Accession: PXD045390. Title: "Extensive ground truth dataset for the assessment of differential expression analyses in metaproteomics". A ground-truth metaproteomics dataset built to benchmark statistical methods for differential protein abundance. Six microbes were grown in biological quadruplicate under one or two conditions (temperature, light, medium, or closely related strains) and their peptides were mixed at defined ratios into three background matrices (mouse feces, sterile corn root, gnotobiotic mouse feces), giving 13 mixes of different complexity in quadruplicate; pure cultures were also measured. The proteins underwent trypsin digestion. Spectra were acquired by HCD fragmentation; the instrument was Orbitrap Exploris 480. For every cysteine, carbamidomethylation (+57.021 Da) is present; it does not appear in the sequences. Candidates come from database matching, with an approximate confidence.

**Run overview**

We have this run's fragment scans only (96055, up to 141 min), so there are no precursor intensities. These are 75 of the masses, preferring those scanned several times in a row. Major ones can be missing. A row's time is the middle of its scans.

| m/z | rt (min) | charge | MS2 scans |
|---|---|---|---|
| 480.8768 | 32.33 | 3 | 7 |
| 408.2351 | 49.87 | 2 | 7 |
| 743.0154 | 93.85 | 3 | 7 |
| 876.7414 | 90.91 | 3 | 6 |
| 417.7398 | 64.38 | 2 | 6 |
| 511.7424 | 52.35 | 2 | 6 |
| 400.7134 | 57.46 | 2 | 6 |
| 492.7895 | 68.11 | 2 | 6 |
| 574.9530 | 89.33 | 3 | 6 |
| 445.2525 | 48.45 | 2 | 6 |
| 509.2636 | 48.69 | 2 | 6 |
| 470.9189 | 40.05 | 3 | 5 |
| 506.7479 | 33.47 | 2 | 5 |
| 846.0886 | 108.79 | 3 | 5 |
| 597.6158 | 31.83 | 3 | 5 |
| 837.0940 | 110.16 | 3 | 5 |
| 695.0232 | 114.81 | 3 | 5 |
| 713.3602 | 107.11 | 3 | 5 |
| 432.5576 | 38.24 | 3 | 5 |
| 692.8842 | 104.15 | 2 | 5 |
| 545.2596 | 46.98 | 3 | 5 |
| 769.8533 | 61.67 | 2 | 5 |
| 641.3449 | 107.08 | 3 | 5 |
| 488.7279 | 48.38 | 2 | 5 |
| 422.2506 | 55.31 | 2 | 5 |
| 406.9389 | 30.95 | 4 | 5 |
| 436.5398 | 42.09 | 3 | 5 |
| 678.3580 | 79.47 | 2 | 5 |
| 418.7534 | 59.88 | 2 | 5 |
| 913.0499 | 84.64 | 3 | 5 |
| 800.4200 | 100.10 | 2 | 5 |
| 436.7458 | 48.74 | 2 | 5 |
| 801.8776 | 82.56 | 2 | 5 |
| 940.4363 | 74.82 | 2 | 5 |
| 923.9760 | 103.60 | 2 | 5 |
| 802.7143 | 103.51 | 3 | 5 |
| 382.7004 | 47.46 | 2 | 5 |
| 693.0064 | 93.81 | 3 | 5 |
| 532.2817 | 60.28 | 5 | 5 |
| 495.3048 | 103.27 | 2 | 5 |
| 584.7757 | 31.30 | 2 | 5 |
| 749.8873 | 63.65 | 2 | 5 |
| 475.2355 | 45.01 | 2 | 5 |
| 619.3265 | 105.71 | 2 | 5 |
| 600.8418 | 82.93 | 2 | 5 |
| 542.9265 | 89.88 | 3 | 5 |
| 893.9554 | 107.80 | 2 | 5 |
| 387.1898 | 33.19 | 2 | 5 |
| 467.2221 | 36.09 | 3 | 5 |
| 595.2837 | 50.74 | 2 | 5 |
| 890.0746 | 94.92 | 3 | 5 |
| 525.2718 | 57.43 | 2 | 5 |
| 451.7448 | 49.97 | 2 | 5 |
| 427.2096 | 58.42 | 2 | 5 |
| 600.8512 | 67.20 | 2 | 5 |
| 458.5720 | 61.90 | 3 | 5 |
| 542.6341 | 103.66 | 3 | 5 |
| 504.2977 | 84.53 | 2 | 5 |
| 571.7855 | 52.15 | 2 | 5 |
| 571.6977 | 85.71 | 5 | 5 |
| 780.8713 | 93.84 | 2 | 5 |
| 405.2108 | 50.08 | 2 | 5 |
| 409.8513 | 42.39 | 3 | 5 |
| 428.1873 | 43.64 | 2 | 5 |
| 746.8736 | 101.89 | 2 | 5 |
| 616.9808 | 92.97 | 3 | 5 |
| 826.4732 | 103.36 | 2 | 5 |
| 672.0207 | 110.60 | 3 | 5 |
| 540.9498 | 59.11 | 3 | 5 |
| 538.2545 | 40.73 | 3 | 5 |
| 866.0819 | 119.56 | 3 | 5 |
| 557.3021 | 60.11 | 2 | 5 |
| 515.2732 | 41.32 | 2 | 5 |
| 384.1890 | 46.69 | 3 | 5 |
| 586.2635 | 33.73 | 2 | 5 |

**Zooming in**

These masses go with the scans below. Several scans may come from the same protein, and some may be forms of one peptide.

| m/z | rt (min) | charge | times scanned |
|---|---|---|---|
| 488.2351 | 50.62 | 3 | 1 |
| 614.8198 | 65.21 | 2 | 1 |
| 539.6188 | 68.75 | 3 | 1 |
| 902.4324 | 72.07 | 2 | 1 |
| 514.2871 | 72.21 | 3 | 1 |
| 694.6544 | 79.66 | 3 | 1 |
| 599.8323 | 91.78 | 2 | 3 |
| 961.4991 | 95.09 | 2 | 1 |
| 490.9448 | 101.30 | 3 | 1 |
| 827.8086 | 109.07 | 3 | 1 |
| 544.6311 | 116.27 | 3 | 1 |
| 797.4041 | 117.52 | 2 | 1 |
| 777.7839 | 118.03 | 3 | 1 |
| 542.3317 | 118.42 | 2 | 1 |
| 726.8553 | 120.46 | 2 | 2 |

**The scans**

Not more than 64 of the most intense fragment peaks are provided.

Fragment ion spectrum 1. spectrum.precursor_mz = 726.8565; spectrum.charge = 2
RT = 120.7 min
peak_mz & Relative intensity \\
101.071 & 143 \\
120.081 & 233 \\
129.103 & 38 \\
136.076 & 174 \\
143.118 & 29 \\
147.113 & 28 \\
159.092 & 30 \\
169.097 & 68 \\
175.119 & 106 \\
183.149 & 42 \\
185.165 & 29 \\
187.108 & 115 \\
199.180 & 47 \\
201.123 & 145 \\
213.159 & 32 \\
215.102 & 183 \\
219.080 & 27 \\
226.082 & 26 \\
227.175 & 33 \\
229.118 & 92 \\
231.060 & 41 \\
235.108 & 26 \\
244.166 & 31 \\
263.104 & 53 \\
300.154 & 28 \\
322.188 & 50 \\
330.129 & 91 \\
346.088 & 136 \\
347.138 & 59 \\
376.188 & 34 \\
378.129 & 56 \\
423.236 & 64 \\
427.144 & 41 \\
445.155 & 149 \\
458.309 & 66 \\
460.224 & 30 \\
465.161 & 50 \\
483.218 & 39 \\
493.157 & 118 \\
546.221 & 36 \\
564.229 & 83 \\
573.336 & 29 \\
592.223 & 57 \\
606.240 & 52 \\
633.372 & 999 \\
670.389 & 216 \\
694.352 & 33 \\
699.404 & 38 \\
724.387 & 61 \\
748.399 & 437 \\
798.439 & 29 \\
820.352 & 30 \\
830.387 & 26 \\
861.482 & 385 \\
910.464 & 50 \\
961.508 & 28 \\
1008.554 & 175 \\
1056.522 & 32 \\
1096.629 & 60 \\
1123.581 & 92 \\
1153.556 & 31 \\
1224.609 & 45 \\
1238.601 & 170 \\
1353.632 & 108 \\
Fragment assignments: 633.37 (y5+), 748.40 (y6+), 861.48 (y7+), 120.08 (F immonium), 215.10 (b2+), 1008.55 (y8+), 1238.60 (y10+), 445.16 (b4+), 346.09 (internal DDD), 493.16 (internal DDDF), 187.11 (a2+), 1353.63 (y11+), 175.12 (y1+), 1123.58 (y9+), 330.13 (b3+), 564.23 (a5+), 423.24 (y3+), 592.22 (b5+), 378.13 (internal DDF), 263.10 (internal DF), 322.19 (y2+), 231.06 (internal DD), 427.14 (b4-H2O+), 376.19 (internal DFL), 235.11 (internal DF-CO)
Ranking:
1. VDDDFLDPLTFR (prob. 99%)
From: Circularly permuted ATP-grasp type 2 domain-containing protein (RL3608, Q1MD80, Rhizobium johnstonii)
Probable co-eluting peptide: DLADQWAEYLTK (2+), giving 147.11 (y1+), 229.12 (b2+), 300.15 (b3+), 724.39 (y6+), 910.46 (y7+), 1153.56 (y9+)

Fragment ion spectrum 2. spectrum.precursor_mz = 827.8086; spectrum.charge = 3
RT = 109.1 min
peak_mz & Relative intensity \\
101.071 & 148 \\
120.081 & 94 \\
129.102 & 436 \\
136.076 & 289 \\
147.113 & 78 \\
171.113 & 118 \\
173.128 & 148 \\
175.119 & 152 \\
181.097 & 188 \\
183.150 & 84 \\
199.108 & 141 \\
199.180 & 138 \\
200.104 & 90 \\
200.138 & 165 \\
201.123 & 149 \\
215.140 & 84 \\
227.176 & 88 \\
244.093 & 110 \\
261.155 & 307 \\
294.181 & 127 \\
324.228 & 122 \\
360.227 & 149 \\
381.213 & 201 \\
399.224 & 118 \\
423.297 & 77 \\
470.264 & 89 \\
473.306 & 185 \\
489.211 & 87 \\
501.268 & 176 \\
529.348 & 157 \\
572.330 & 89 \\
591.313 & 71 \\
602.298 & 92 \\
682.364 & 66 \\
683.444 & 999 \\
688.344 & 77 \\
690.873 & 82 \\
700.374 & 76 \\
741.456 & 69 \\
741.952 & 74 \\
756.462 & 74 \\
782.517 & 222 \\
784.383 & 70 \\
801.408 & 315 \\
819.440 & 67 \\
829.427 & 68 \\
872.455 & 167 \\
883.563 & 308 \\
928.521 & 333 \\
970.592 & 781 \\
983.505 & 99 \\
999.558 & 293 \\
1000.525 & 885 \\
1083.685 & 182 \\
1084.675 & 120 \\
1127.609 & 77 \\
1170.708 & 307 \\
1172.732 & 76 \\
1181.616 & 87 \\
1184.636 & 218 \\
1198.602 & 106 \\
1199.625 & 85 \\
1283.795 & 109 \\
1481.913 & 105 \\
Fragment assignments: 683.44 (y6+), 1000.53 (b9+), 970.59 (y9+), 129.10 (y1-H2O+), 883.56 (y8+), 261.16 (y2+), 1170.71 (y11+), 136.08 (Y immonium), 782.52 (y7+), 181.10 (internal PT-H2O), 473.31 (y4+), 1083.69 (y10+), 872.46 (b8+), 200.14 (b2+), 360.23 (y3+), 201.12 (internal LS), 101.07 (Q immonium), 173.13 (internal LS-CO), 199.11 (internal PT), 324.23 (internal PIL), 399.22 (internal PTLS), 171.11 (internal PT-CO), 1283.80 (y12+), 1198.60 (b11+), 1481.91 (y14+), 983.51 (b9-NH3+), 602.30 (internal PNNYI), 200.10 (internal AQ), 489.21 (internal PNNY), 1181.62 (b11-NH3+), 215.14 (internal TL), 690.87 (b13-H2O++), 147.11 (y1+), 423.30 (internal VPIL), 688.34 (b6+), 741.95 (y14++ isotope), 591.31 (b11-NH3++), 741.46 (y14++)
Ranking:
1. AKPNNYIAQPTLSLSTVPILVNK (prob. 99%)
From: Circularly permuted ATP-grasp type 2 domain-containing protein (RL3608, Q1MD80, Rhizobium johnstonii)
Probable co-eluting peptide: LLDQGQAGDNIGALIR (2+), giving 175.12 (y1+), 227.18 (b2+), 470.26 (b4+), 529.35 (y5+), 928.52 (y9+), 999.56 (y10+), 1184.64 (y12+)

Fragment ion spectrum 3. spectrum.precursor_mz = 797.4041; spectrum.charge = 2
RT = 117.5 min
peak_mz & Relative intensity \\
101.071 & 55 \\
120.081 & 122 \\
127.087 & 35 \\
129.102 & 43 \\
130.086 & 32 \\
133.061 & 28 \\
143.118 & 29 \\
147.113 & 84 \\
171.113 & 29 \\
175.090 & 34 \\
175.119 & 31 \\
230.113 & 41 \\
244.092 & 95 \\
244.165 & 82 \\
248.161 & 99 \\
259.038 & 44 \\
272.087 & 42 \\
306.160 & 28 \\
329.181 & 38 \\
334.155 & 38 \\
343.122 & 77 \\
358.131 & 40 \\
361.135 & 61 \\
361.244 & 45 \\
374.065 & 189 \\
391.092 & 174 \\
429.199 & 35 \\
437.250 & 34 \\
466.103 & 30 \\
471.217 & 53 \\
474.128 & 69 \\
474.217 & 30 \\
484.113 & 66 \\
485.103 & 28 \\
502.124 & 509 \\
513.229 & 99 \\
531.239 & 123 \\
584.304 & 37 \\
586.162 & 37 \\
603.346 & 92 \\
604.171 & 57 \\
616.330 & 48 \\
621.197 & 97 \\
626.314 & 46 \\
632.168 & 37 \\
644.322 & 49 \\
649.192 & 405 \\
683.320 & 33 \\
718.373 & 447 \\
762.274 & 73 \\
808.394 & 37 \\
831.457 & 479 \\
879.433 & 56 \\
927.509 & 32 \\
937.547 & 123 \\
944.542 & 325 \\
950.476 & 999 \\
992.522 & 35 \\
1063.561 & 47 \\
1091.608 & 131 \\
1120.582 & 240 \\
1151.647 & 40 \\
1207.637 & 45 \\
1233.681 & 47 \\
Fragment assignments: 950.48 (y8+), 1120.58 (y10+), 531.24 (b6+), 513.23 (b6-H2O+), 343.12 (b4-H2O+), 361.14 (b4+), 644.32 (b7+), 616.33 (a7+), 1063.56 (y9+), 626.31 (b7-H2O+), 272.09 (b3-H2O+), 329.18 (internal SALG), 437.25 (y3+), 683.32 (y5+), 175.12 (y1+), 474.22 (b5+)
Ranking:
1. SDSALGIPGIMDVYR (prob. 99%)
From: Circularly permuted ATP-grasp type 2 domain-containing protein (RL3608, Q1MD80, Rhizobium johnstonii)

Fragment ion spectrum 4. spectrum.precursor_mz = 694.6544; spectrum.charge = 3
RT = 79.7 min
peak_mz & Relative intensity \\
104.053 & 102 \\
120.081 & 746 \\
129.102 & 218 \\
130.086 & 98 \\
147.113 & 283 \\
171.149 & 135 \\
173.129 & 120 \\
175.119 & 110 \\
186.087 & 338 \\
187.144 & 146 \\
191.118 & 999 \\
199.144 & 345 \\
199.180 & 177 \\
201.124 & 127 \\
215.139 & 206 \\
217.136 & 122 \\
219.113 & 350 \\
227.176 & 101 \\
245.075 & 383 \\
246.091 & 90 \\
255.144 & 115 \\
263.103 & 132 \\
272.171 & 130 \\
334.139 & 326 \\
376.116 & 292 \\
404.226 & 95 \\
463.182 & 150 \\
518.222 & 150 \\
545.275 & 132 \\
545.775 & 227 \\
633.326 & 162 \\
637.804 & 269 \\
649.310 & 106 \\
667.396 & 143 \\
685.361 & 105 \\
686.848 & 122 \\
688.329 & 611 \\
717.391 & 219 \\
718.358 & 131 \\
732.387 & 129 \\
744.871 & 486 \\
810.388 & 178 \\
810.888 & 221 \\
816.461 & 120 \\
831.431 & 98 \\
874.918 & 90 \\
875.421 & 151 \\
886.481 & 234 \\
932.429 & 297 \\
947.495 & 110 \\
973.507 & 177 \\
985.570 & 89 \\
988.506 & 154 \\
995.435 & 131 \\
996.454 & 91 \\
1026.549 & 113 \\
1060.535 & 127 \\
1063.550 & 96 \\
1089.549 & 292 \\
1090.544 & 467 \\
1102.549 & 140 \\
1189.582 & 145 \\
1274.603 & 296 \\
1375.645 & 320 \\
Fragment assignments: 191.12 (a2+), 120.08 (F immonium), 688.33 (y12++), 744.87 (y13++), 245.08 (internal DE), 219.11 (b2+), 334.14 (b3+), 1375.65 (y12+), 932.43 (y16++), 1274.60 (y11+), 376.12 (internal DEM), 147.11 (y1+), 637.80 (y11++), 886.48 (y7+), 810.89 (y14++ isotope), 129.10 (y1-H2O+), 215.14 (internal IT), 810.39 (y14++), 973.51 (y8+), 633.33 (y5+), 875.42 (y15++ isotope), 463.18 (b4+), 187.14 (internal IT-CO), 1102.55 (y9+), 263.10 (internal FD), 104.05 (M immonium), 130.09 (y1-NH3+), 874.92 (y15++)
Ranking:
1. AFDEMITGDESPRPPYEK (prob. 99%)
From: Circularly permuted ATP-grasp type 2 domain-containing protein (RL3608, Q1MD80, Rhizobium johnstonii)

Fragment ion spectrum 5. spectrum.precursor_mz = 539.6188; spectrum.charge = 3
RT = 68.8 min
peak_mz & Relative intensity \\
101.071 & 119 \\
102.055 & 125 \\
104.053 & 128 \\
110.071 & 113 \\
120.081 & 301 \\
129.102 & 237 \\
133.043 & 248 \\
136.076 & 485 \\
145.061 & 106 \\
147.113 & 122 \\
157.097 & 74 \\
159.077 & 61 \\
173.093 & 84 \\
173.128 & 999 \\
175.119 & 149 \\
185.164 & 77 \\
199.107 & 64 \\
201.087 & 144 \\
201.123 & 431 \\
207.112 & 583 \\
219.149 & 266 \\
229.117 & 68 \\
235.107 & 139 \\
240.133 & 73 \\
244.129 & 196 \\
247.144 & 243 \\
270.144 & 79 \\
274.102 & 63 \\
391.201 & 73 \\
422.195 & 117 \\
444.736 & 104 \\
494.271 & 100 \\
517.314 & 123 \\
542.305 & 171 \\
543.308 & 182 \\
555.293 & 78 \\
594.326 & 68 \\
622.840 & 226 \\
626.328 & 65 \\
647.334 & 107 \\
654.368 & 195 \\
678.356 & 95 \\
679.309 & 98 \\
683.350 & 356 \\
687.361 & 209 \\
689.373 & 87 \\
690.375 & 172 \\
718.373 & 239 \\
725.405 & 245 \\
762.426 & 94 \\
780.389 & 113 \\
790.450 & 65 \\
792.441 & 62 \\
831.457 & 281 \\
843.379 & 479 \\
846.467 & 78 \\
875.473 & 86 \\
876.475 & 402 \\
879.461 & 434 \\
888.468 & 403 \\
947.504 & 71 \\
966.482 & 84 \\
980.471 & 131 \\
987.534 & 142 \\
Fragment assignments: 136.08 (Y immonium), 888.47 (y8+), 725.41 (y7+), 622.84 (y12++), 687.36 (y13++), 244.13 (b3+), 654.37 (y6+), 542.31 (y10-NH3++), 175.12 (y1+), 987.53 (y9+), 102.06 (E immonium), 110.07 (H immonium), 145.06 (b2+), 444.74 (y8++), 494.27 (y9++), 678.36 (y13-H2O++), 594.33 (y11++), 274.10 (internal EGS)
Ranking:
1. SGVEGSLVYAHAASLR (prob. 99%)
From: TIGR03862 family flavoprotein (RL4264, Q1MBD0, Rhizobium johnstonii)
Probable co-eluting peptide: AYCGAFNFK (2+), giving 147.11 (y1+), 235.11 (b2+), 555.29 (y4+), 626.33 (y5+), 683.35 (y6+), 843.38 (y7+)

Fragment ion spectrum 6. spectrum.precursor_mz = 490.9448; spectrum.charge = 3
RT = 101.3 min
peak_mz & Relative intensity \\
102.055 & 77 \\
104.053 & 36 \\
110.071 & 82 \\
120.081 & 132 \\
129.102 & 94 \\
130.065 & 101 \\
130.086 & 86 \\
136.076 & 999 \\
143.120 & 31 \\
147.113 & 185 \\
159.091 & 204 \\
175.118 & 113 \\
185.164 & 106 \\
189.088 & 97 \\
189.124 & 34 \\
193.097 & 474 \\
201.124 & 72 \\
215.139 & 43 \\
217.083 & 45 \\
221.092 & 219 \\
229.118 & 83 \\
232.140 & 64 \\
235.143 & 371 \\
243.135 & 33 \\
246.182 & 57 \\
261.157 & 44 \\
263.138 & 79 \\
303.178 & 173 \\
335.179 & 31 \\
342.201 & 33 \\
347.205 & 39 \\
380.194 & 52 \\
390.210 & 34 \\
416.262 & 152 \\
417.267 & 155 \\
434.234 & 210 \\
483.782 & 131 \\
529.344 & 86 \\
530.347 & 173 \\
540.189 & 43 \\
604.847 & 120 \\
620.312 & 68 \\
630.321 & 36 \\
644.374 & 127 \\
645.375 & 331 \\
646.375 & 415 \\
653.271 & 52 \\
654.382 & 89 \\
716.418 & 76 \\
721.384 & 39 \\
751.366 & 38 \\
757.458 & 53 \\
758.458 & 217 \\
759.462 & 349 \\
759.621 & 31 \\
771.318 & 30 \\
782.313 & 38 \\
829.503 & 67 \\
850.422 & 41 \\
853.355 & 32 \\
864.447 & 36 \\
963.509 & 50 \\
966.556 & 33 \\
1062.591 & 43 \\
Fragment assignments: 136.08 (Y immonium), 235.14 (a2+), 645.38 (y11-H2O++), 147.11 (y1+), 483.78 (y8++), 604.85 (y10++), 129.10 (y1-H2O+), 654.38 (y11++), 130.09 (y1-NH3+), 110.07 (H immonium), 263.14 (b2+), 102.06 (E immonium), 716.42 (y6+), 829.50 (y7+), 246.18 (y2+), 380.19 (internal LEH), 342.20 (internal VLE), 966.56 (y8+)
Ranking:
1. YVLEHLEELVVK (prob. 99%)
From: Circularly permuted ATP-grasp type 2 domain-containing protein (RL3608, Q1MD80, Rhizobium johnstonii)

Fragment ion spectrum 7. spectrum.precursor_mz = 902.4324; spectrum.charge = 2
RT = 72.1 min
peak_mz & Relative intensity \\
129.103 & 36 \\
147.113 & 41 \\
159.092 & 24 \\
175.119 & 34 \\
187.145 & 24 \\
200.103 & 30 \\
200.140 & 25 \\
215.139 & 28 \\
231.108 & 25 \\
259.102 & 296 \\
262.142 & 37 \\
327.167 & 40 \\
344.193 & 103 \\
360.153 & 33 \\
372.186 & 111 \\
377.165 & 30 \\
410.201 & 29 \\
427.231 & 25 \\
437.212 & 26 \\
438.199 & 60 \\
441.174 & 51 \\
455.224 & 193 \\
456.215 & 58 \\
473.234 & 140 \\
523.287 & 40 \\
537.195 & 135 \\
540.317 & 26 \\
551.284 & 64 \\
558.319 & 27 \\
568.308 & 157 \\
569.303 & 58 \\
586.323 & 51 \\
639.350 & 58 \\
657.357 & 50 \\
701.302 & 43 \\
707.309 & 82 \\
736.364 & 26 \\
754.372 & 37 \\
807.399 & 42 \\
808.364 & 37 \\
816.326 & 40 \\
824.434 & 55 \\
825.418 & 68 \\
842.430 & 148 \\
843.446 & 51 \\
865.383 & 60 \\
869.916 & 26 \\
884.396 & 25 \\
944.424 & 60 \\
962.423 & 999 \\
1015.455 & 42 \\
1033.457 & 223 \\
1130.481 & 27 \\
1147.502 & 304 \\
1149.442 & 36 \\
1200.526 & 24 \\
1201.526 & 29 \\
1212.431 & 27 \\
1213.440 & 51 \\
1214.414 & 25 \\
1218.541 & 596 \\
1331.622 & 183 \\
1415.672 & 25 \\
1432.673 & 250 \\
Fragment assignments: 962.42 (y9+), 1218.54 (y12+), 1147.50 (y11+), 259.10 (b3+), 1432.67 (y14+), 1033.46 (y10+), 455.22 (b5-H2O+), 1331.62 (y13+), 568.31 (b6-H2O+), 842.43 (b9+), 473.23 (b5+), 537.20 (y4+), 372.19 (b4+), 344.19 (a4+), 707.31 (y6+), 825.42 (b9-NH3+), 865.38 (y8+), 944.42 (y9-H2O+), 639.35 (b7-H2O+), 569.30 (b6-NH3+), 456.22 (b5-NH3+), 824.43 (b9-H2O+), 586.32 (b6+), 657.36 (b7+), 1015.46 (y10-H2O+), 147.11 (y1+), 327.17 (internal APGT), 808.36 (y7+), 262.14 (y2+), 754.37 (b8-NH3+), 129.10 (y1-H2O+), 377.17 (y3+), 1201.53 (y12-NH3+), 215.14 (internal IT), 1130.48 (y11-NH3+), 231.11 (a3+), 187.15 (internal IT-CO), 1200.53 (y12-H2O+)
Ranking:
1. SGNITIANAPGTGICDDK (prob. 99%)
From: Circularly permuted ATP-grasp type 2 domain-containing protein (RL3608, Q1MD80, Rhizobium johnstonii)

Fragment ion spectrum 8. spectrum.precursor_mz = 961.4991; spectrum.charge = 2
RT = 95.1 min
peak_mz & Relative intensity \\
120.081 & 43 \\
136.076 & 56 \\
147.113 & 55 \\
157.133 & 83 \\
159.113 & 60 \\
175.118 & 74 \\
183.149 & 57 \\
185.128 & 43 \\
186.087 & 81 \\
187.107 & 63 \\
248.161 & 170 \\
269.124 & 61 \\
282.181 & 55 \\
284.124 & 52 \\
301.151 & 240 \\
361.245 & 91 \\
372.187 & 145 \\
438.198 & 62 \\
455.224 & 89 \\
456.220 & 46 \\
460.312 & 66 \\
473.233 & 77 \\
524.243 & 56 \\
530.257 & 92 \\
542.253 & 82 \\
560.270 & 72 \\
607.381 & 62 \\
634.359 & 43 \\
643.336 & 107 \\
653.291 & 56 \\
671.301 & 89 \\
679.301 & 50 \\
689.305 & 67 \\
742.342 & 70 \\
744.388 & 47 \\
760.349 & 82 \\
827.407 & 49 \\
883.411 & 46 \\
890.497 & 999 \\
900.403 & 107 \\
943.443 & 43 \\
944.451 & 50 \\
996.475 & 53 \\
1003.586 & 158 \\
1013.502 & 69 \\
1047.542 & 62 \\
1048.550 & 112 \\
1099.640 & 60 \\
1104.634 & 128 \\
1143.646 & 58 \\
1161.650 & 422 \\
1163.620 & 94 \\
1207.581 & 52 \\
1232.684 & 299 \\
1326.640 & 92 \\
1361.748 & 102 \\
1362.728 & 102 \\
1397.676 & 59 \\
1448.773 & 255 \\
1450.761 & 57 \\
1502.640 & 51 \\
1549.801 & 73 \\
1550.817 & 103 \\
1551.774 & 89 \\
Fragment assignments: 890.50 (y8+), 1161.65 (y11+), 1232.68 (y12+), 1448.77 (y14+), 301.15 (b3+), 248.16 (y2+), 1003.59 (y9+), 372.19 (b4+), 1104.63 (y10+), 900.40 (b10-H2O+), 1550.82 (y15+ isotope), 1361.75 (y13+), 530.26 (internal PGEFV), 361.25 (y3+), 455.22 (b5-H2O+), 671.30 (b7-H2O+), 760.35 (b8+), 542.25 (b6-H2O+), 186.09 (internal NA), 473.23 (b5+), 1549.80 (y15+), 560.27 (b6+), 742.34 (b8-H2O+), 1013.50 (b11-H2O+), 689.31 (b7+), 460.31 (y4+), 187.11 (b2+), 607.38 (y5+), 159.11 (a2+), 1143.65 (y11-H2O+), 147.11 (y1+), 284.12 (b3-NH3+), 120.08 (F immonium)
Ranking:
1. SVNATSEAGTIPGEFVITK selected as M+1 (prob. 99%)
From: TIGR03862 family flavoprotein (RL4264, Q1MBD0, Rhizobium johnstonii)

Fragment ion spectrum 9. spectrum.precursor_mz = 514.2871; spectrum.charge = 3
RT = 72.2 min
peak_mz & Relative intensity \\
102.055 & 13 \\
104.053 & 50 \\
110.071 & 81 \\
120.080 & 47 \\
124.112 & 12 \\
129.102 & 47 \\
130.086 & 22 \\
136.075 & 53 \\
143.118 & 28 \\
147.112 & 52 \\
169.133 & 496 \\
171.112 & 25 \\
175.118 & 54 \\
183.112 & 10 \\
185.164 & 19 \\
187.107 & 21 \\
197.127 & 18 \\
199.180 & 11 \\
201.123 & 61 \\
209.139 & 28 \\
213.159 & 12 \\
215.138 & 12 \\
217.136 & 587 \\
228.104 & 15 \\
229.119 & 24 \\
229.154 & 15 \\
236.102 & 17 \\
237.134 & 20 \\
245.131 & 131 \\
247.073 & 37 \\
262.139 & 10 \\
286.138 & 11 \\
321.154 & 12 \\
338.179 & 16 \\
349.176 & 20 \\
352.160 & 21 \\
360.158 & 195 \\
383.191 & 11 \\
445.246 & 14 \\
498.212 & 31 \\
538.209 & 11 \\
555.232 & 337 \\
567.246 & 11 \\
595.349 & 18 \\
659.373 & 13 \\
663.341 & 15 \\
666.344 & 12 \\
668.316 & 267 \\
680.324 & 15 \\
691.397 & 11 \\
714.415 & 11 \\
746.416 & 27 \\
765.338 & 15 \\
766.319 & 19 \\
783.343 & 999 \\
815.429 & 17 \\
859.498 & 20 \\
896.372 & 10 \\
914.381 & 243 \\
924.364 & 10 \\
Fragment assignments: 110.07 (H immonium), 136.08 (Y immonium), 147.11 (y1+), 129.10 (y1-H2O+), 209.14 (a2+), 130.09 (y1-NH3+), 352.16 (b3+), 237.13 (b2+), 595.35 (y10++), 262.14 (y2+)
Ranking:
1. HVDLRPYVLVSDK (prob. 90%)
From: Circularly permuted ATP-grasp type 2 domain-containing protein (RL3608, Q1MD80, Rhizobium johnstonii)
Probable co-eluting peptide: LMDIGCYR (2+), giving 175.12 (y1+), 245.13 (b2+), 338.18 (y2+), 360.16 (b3+), 498.21 (y3+), 555.23 (y4+), 668.32 (y5+), 783.34 (y6+), 914.38 (y7+)

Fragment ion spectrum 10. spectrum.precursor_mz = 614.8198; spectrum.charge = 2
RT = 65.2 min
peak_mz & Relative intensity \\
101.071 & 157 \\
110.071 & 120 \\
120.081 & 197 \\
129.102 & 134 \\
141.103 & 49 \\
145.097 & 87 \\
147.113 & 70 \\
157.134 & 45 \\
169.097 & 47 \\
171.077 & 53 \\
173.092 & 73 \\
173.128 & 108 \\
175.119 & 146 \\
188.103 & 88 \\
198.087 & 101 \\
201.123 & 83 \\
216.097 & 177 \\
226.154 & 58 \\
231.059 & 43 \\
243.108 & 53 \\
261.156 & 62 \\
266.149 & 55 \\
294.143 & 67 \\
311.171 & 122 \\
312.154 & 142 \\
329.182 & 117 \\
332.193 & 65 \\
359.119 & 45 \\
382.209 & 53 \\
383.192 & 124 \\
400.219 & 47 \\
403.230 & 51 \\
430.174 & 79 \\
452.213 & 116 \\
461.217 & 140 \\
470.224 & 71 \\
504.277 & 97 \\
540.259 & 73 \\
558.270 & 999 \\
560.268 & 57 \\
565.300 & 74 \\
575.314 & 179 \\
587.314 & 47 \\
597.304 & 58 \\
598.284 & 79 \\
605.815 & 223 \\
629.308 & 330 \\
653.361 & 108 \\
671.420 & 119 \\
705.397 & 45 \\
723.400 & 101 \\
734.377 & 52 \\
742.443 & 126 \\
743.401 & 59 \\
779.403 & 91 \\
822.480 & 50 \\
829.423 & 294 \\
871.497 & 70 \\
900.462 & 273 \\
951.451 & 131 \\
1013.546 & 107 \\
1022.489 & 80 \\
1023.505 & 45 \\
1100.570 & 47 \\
Fragment assignments: 558.27 (y5+), 629.31 (y6+), 829.42 (y8+), 900.46 (y9+), 605.82 (precursor-H2O++), 216.10 (b2+), 101.07 (a1+), 312.15 (b3-NH3+), 461.22 (y4+), 129.10 (y1-H2O+), 383.19 (b4-NH3+), 311.17 (b3-H2O+), 329.18 (b3+), 653.36 (b7-H2O+), 173.13 (internal SL-CO), 1013.55 (y10+), 198.09 (b2-H2O+), 188.10 (a2+), 201.12 (internal SL), 470.22 (b5-NH3+), 147.11 (y1+), 266.15 (internal APP), 382.21 (b4-H2O+), 141.10 (internal AP-CO), 400.22 (b4+), 1100.57 (y11+), 169.10 (internal AP)
Ranking:
1. QSLASLAPPGCK (prob. 99%)
From: Circularly permuted ATP-grasp type 2 domain-containing protein (RL3608, Q1MD80, Rhizobium johnstonii)

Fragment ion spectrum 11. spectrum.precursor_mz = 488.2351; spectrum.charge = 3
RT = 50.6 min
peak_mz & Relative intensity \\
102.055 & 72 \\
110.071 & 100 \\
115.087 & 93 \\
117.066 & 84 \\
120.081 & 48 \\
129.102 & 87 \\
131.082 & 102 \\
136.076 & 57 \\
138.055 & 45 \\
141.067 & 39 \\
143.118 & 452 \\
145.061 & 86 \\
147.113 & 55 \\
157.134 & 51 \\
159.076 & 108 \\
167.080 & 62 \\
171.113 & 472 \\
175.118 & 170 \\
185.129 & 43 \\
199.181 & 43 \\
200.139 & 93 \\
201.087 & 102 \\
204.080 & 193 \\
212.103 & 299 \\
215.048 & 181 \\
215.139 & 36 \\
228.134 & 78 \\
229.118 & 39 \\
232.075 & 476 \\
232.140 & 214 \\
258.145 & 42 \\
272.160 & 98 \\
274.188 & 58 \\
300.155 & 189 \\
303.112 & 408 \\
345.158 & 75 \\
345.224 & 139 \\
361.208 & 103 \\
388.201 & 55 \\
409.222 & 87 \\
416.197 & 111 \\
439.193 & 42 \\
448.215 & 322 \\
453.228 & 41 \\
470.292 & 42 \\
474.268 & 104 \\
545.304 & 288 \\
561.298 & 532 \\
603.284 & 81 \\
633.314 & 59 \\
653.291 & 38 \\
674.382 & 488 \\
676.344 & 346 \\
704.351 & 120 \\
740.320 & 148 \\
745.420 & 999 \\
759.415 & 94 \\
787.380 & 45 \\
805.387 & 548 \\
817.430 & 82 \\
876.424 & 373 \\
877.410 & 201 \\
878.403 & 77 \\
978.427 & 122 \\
Fragment assignments: 175.12 (y1+), 740.32 (y6+), 978.43 (y8+), 110.07 (H immonium), 409.22 (y3+), 145.06 (b2+), 117.07 (a2+), 603.28 (y10++), 102.06 (E immonium), 136.08 (Y immonium), 439.19 (y7++), 258.15 (b3+), 653.29 (y5+)
Ranking:
1. SGLNITHSEDYAR (prob. 90%)
From: TIGR03862 family flavoprotein (RL4264, Q1MBD0, Rhizobium johnstonii)
Probable co-eluting peptide: ACALITDGR (2+), giving 232.08 (b2+), 232.14 (y2+), 303.11 (b3+), 416.20 (b4+), 448.22 (y4+), 561.30 (y5+), 674.38 (y6+), 745.42 (y7+)

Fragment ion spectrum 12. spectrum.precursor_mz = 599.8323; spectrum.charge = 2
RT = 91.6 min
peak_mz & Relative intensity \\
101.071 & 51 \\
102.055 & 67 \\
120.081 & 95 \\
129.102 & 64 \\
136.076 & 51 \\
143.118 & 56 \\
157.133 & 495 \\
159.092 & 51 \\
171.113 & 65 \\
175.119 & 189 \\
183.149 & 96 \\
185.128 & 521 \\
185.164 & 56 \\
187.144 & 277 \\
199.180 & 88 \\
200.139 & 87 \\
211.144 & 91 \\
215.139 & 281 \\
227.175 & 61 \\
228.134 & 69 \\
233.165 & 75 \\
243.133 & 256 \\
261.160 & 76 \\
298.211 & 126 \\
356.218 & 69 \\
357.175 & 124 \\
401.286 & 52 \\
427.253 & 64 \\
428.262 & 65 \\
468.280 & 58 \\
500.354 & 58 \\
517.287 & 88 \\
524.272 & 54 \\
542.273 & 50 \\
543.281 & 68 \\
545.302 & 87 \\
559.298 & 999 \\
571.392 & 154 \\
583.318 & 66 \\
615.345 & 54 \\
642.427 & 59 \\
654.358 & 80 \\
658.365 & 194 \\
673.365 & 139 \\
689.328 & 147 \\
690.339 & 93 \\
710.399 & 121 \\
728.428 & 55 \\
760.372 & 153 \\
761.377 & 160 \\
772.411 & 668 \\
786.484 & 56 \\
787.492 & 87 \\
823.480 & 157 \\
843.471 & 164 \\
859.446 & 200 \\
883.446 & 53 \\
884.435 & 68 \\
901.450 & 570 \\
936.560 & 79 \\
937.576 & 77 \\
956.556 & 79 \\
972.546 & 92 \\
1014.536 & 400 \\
Fragment assignments: 559.30 (y4+), 772.41 (y6+), 901.45 (y7+), 185.13 (b2+), 157.13 (a2+), 1014.54 (y8+), 215.14 (internal LE-CO), 243.13 (internal LE), 658.37 (y5+), 175.12 (y1+), 298.21 (b3+), 357.18 (internal LEN), 199.18 (internal LL-CO), 356.22 (internal LLE), 102.06 (E immonium), 427.25 (b4+), 227.18 (internal LL), 524.27 (b5-NH3+), 883.45 (y7-H2O+), 159.09 (W immonium), 542.27 (y4-NH3+)
Ranking:
1. ALLENVPTWR (prob. 99%)
From: Circularly permuted ATP-grasp type 2 domain-containing protein (RL3608, Q1MD80, Rhizobium johnstonii)
Probable co-eluting peptide: GTLRPGQIIVAGDVWGR (3+), giving 428.26 (b4+), 517.29 (y4+), 760.37 (y7+), 823.48 (b8+), 859.45 (y8+), 936.56 (b9+)

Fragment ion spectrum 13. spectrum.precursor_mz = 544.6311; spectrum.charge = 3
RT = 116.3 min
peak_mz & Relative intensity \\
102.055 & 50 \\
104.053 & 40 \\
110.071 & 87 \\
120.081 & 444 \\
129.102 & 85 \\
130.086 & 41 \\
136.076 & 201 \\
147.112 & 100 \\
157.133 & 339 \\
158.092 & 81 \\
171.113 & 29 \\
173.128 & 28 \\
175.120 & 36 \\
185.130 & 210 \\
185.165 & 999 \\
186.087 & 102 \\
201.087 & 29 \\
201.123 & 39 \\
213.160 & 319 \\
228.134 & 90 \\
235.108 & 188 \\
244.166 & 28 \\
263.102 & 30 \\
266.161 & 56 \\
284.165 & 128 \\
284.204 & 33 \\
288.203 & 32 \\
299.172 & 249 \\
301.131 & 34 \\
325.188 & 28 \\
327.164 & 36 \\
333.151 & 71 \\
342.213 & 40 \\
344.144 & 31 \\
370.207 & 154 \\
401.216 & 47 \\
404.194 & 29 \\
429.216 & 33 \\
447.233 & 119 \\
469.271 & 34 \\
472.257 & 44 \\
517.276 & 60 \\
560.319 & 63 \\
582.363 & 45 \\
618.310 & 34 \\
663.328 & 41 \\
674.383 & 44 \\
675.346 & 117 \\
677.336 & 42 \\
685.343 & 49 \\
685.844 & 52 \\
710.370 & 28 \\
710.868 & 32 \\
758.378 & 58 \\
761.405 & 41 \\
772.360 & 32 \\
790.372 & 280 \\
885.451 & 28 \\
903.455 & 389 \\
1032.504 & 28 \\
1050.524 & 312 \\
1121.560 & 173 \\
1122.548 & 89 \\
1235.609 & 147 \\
Fragment assignments: 185.17 (a2+), 120.08 (F immonium), 903.46 (y7+), 157.13 (internal IA-CO), 213.16 (b2+), 1050.52 (y8+), 790.37 (y6+), 299.17 (internal ALN), 185.13 (internal IA), 136.08 (Y immonium), 1121.56 (y9+), 370.21 (internal ALNA), 1235.61 (y10+), 447.23 (y3+), 675.35 (y5+), 186.09 (internal NA), 147.11 (y1+), 228.13 (internal LN), 110.07 (H immonium), 129.10 (y1-H2O+), 158.09 (internal NA-CO), 560.32 (y4+), 266.16 (y2-H2O+), 582.36 (b6+), 130.09 (y1-NH3+), 301.13 (internal YH), 618.31 (y10++), 772.36 (y6-H2O+), 710.87 (y12++ isotope), 344.14 (internal LDD), 710.37 (y12++), 1032.50 (y8-H2O+), 885.45 (y7-H2O+)
Ranking:
1. VIALNAFLDDIYHK (prob. 99%)
From: Circularly permuted ATP-grasp type 2 domain-containing protein (RL3608, Q1MD80, Rhizobium johnstonii)

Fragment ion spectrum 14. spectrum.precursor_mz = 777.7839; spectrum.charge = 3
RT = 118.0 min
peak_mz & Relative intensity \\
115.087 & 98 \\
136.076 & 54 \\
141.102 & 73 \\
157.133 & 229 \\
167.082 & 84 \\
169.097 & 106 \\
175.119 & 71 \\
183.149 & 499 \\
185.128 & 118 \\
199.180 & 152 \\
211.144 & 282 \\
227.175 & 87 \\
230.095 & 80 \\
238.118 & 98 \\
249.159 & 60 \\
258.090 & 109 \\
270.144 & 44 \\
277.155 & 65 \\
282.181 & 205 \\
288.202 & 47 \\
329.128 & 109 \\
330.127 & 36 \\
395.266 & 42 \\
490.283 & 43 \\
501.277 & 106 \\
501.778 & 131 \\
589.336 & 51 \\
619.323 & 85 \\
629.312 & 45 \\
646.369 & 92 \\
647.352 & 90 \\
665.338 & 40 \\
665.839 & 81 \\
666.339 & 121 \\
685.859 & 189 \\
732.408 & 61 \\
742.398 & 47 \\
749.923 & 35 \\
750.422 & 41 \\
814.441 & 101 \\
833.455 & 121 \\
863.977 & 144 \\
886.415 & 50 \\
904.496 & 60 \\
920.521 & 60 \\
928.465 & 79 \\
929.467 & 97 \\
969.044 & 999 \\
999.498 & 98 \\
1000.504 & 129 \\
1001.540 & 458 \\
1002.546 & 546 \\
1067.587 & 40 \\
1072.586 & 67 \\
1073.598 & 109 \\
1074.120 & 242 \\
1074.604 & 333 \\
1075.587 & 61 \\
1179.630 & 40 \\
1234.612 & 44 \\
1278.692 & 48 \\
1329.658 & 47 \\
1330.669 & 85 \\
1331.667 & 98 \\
Fragment assignments: 969.04 (y19++), 1074.12 (y21++), 157.13 (a2+), 282.18 (b3+), 863.98 (y17++), 185.13 (b2+), 814.44 (y16++), 647.35 (y7+), 175.12 (y1+), 920.52 (y18++), 288.20 (y2+), 395.27 (b4+), 750.42 (y15++ isotope), 749.92 (y15++)
Ranking:
1. ALPIPLVETRPIAEAISSAGGIR (prob. 90%)
From: TIGR03862 family flavoprotein (RL4264, Q1MBD0, Rhizobium johnstonii)
Probable co-eluting peptide: LIEGSELADAPCAPATLEMLAR (3+), giving 227.18 (b2+), 490.28 (y4+), 619.32 (y5+), 629.31 (b6+), 732.41 (y6+), 742.40 (b7+), 833.46 (y7+), 904.50 (y8+), 928.47 (b9+), 999.50 (b10+), 1001.54 (y9+), 1072.59 (y10+), 1329.66 (y12+)

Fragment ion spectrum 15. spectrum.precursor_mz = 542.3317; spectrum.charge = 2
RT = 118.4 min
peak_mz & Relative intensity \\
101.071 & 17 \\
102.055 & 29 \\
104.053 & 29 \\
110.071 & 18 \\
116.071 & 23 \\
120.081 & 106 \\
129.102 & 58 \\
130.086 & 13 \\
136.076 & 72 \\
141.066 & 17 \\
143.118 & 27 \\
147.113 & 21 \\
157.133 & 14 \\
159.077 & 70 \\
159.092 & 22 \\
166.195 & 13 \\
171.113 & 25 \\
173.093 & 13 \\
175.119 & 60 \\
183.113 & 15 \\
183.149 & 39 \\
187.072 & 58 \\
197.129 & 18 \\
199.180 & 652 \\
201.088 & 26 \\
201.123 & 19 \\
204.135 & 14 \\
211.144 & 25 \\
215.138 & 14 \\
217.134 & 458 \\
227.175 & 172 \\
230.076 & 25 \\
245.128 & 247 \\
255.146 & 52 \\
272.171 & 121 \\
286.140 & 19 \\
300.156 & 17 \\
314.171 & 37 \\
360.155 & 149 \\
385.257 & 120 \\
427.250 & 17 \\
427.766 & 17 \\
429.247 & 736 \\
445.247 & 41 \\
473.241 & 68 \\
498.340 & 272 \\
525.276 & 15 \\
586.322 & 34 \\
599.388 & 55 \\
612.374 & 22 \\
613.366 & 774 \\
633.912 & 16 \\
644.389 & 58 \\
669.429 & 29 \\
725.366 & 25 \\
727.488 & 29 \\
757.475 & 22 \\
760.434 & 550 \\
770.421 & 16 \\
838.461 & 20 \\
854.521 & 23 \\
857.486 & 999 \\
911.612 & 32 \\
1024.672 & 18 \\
Fragment assignments: 857.49 (y7+), 613.37 (y5+), 429.25 (y7++), 199.18 (a2+), 760.43 (y6+), 217.13 (internal PF-CO), 498.34 (y4+), 245.13 (internal PF), 227.18 (b2+), 360.16 (internal PFD), 272.17 (y2+), 385.26 (y3+), 120.08 (F immonium), 473.24 (internal IPFD), 175.12 (y1+), 255.15 (y2-NH3+), 183.15 (internal IP-CO), 586.32 (b5+), 211.14 (internal IP)
Ranking:
1. LIPFDIIPR (prob. 99%)
From: Circularly permuted ATP-grasp type 2 domain-containing protein (RL3608, Q1MD80, Rhizobium johnstonii)

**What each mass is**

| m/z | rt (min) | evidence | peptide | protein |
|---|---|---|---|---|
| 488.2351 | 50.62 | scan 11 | SGLNITHSEDYAR | TIGR03862 family flavoprotein (Q1MBD0) |
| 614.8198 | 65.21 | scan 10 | QSLASLAPPGCK | Circularly permuted ATP-grasp type 2 domain-containing protein (Q1MD80) |
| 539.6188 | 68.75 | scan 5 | SGVEGSLVYAHAASLR | TIGR03862 family flavoprotein (Q1MBD0) |
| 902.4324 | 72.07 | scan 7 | SGNITIANAPGTGICDDK | Circularly permuted ATP-grasp type 2 domain-containing protein (Q1MD80) |
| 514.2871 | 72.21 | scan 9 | HVDLRPYVLVSDK | Circularly permuted ATP-grasp type 2 domain-containing protein (Q1MD80) |
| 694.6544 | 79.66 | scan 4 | AFDEMITGDESPRPPYEK | Circularly permuted ATP-grasp type 2 domain-containing protein (Q1MD80) |
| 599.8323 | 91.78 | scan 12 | ALLENVPTWR | Circularly permuted ATP-grasp type 2 domain-containing protein (Q1MD80) |
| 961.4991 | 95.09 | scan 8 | SVNATSEAGTIPGEFVITK selected as M+1 | TIGR03862 family flavoprotein (Q1MBD0) |
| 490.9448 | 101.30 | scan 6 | YVLEHLEELVVK | Circularly permuted ATP-grasp type 2 domain-containing protein (Q1MD80) |
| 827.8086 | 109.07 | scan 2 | AKPNNYIAQPTLSLSTVPILVNK | Circularly permuted ATP-grasp type 2 domain-containing protein (Q1MD80) |
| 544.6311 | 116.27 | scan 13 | VIALNAFLDDIYHK | Circularly permuted ATP-grasp type 2 domain-containing protein (Q1MD80) |
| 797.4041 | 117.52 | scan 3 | SDSALGIPGIMDVYR | Circularly permuted ATP-grasp type 2 domain-containing protein (Q1MD80) |
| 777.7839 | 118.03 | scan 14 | ALPIPLVETRPIAEAISSAGGIR | TIGR03862 family flavoprotein (Q1MBD0) |
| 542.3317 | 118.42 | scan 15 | LIPFDIIPR | Circularly permuted ATP-grasp type 2 domain-containing protein (Q1MD80) |
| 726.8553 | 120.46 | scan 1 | VDDDFLDPLTFR | Circularly permuted ATP-grasp type 2 domain-containing protein (Q1MD80) |

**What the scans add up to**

- Scans 1, 2, 3, 4, 6, 7, 9, 10, 12, 13 and 15: 11 peptides of Circularly permuted ATP-grasp type 2 domain-containing protein (RL3608, Q1MD80, Rhizobium johnstonii). These scans cover residues 22-39, 82-90, 108-121, 219-230, 292-336, 354-363, 372-383, 413-435 and 441-453 of its 489 residues.
- Scans 5, 8, 11 and 14: 4 peptides of TIGR03862 family flavoprotein (RL4264, Q1MBD0, Rhizobium johnstonii). These scans cover residues 48-60, 216-250 and 326-348 of its 404 residues.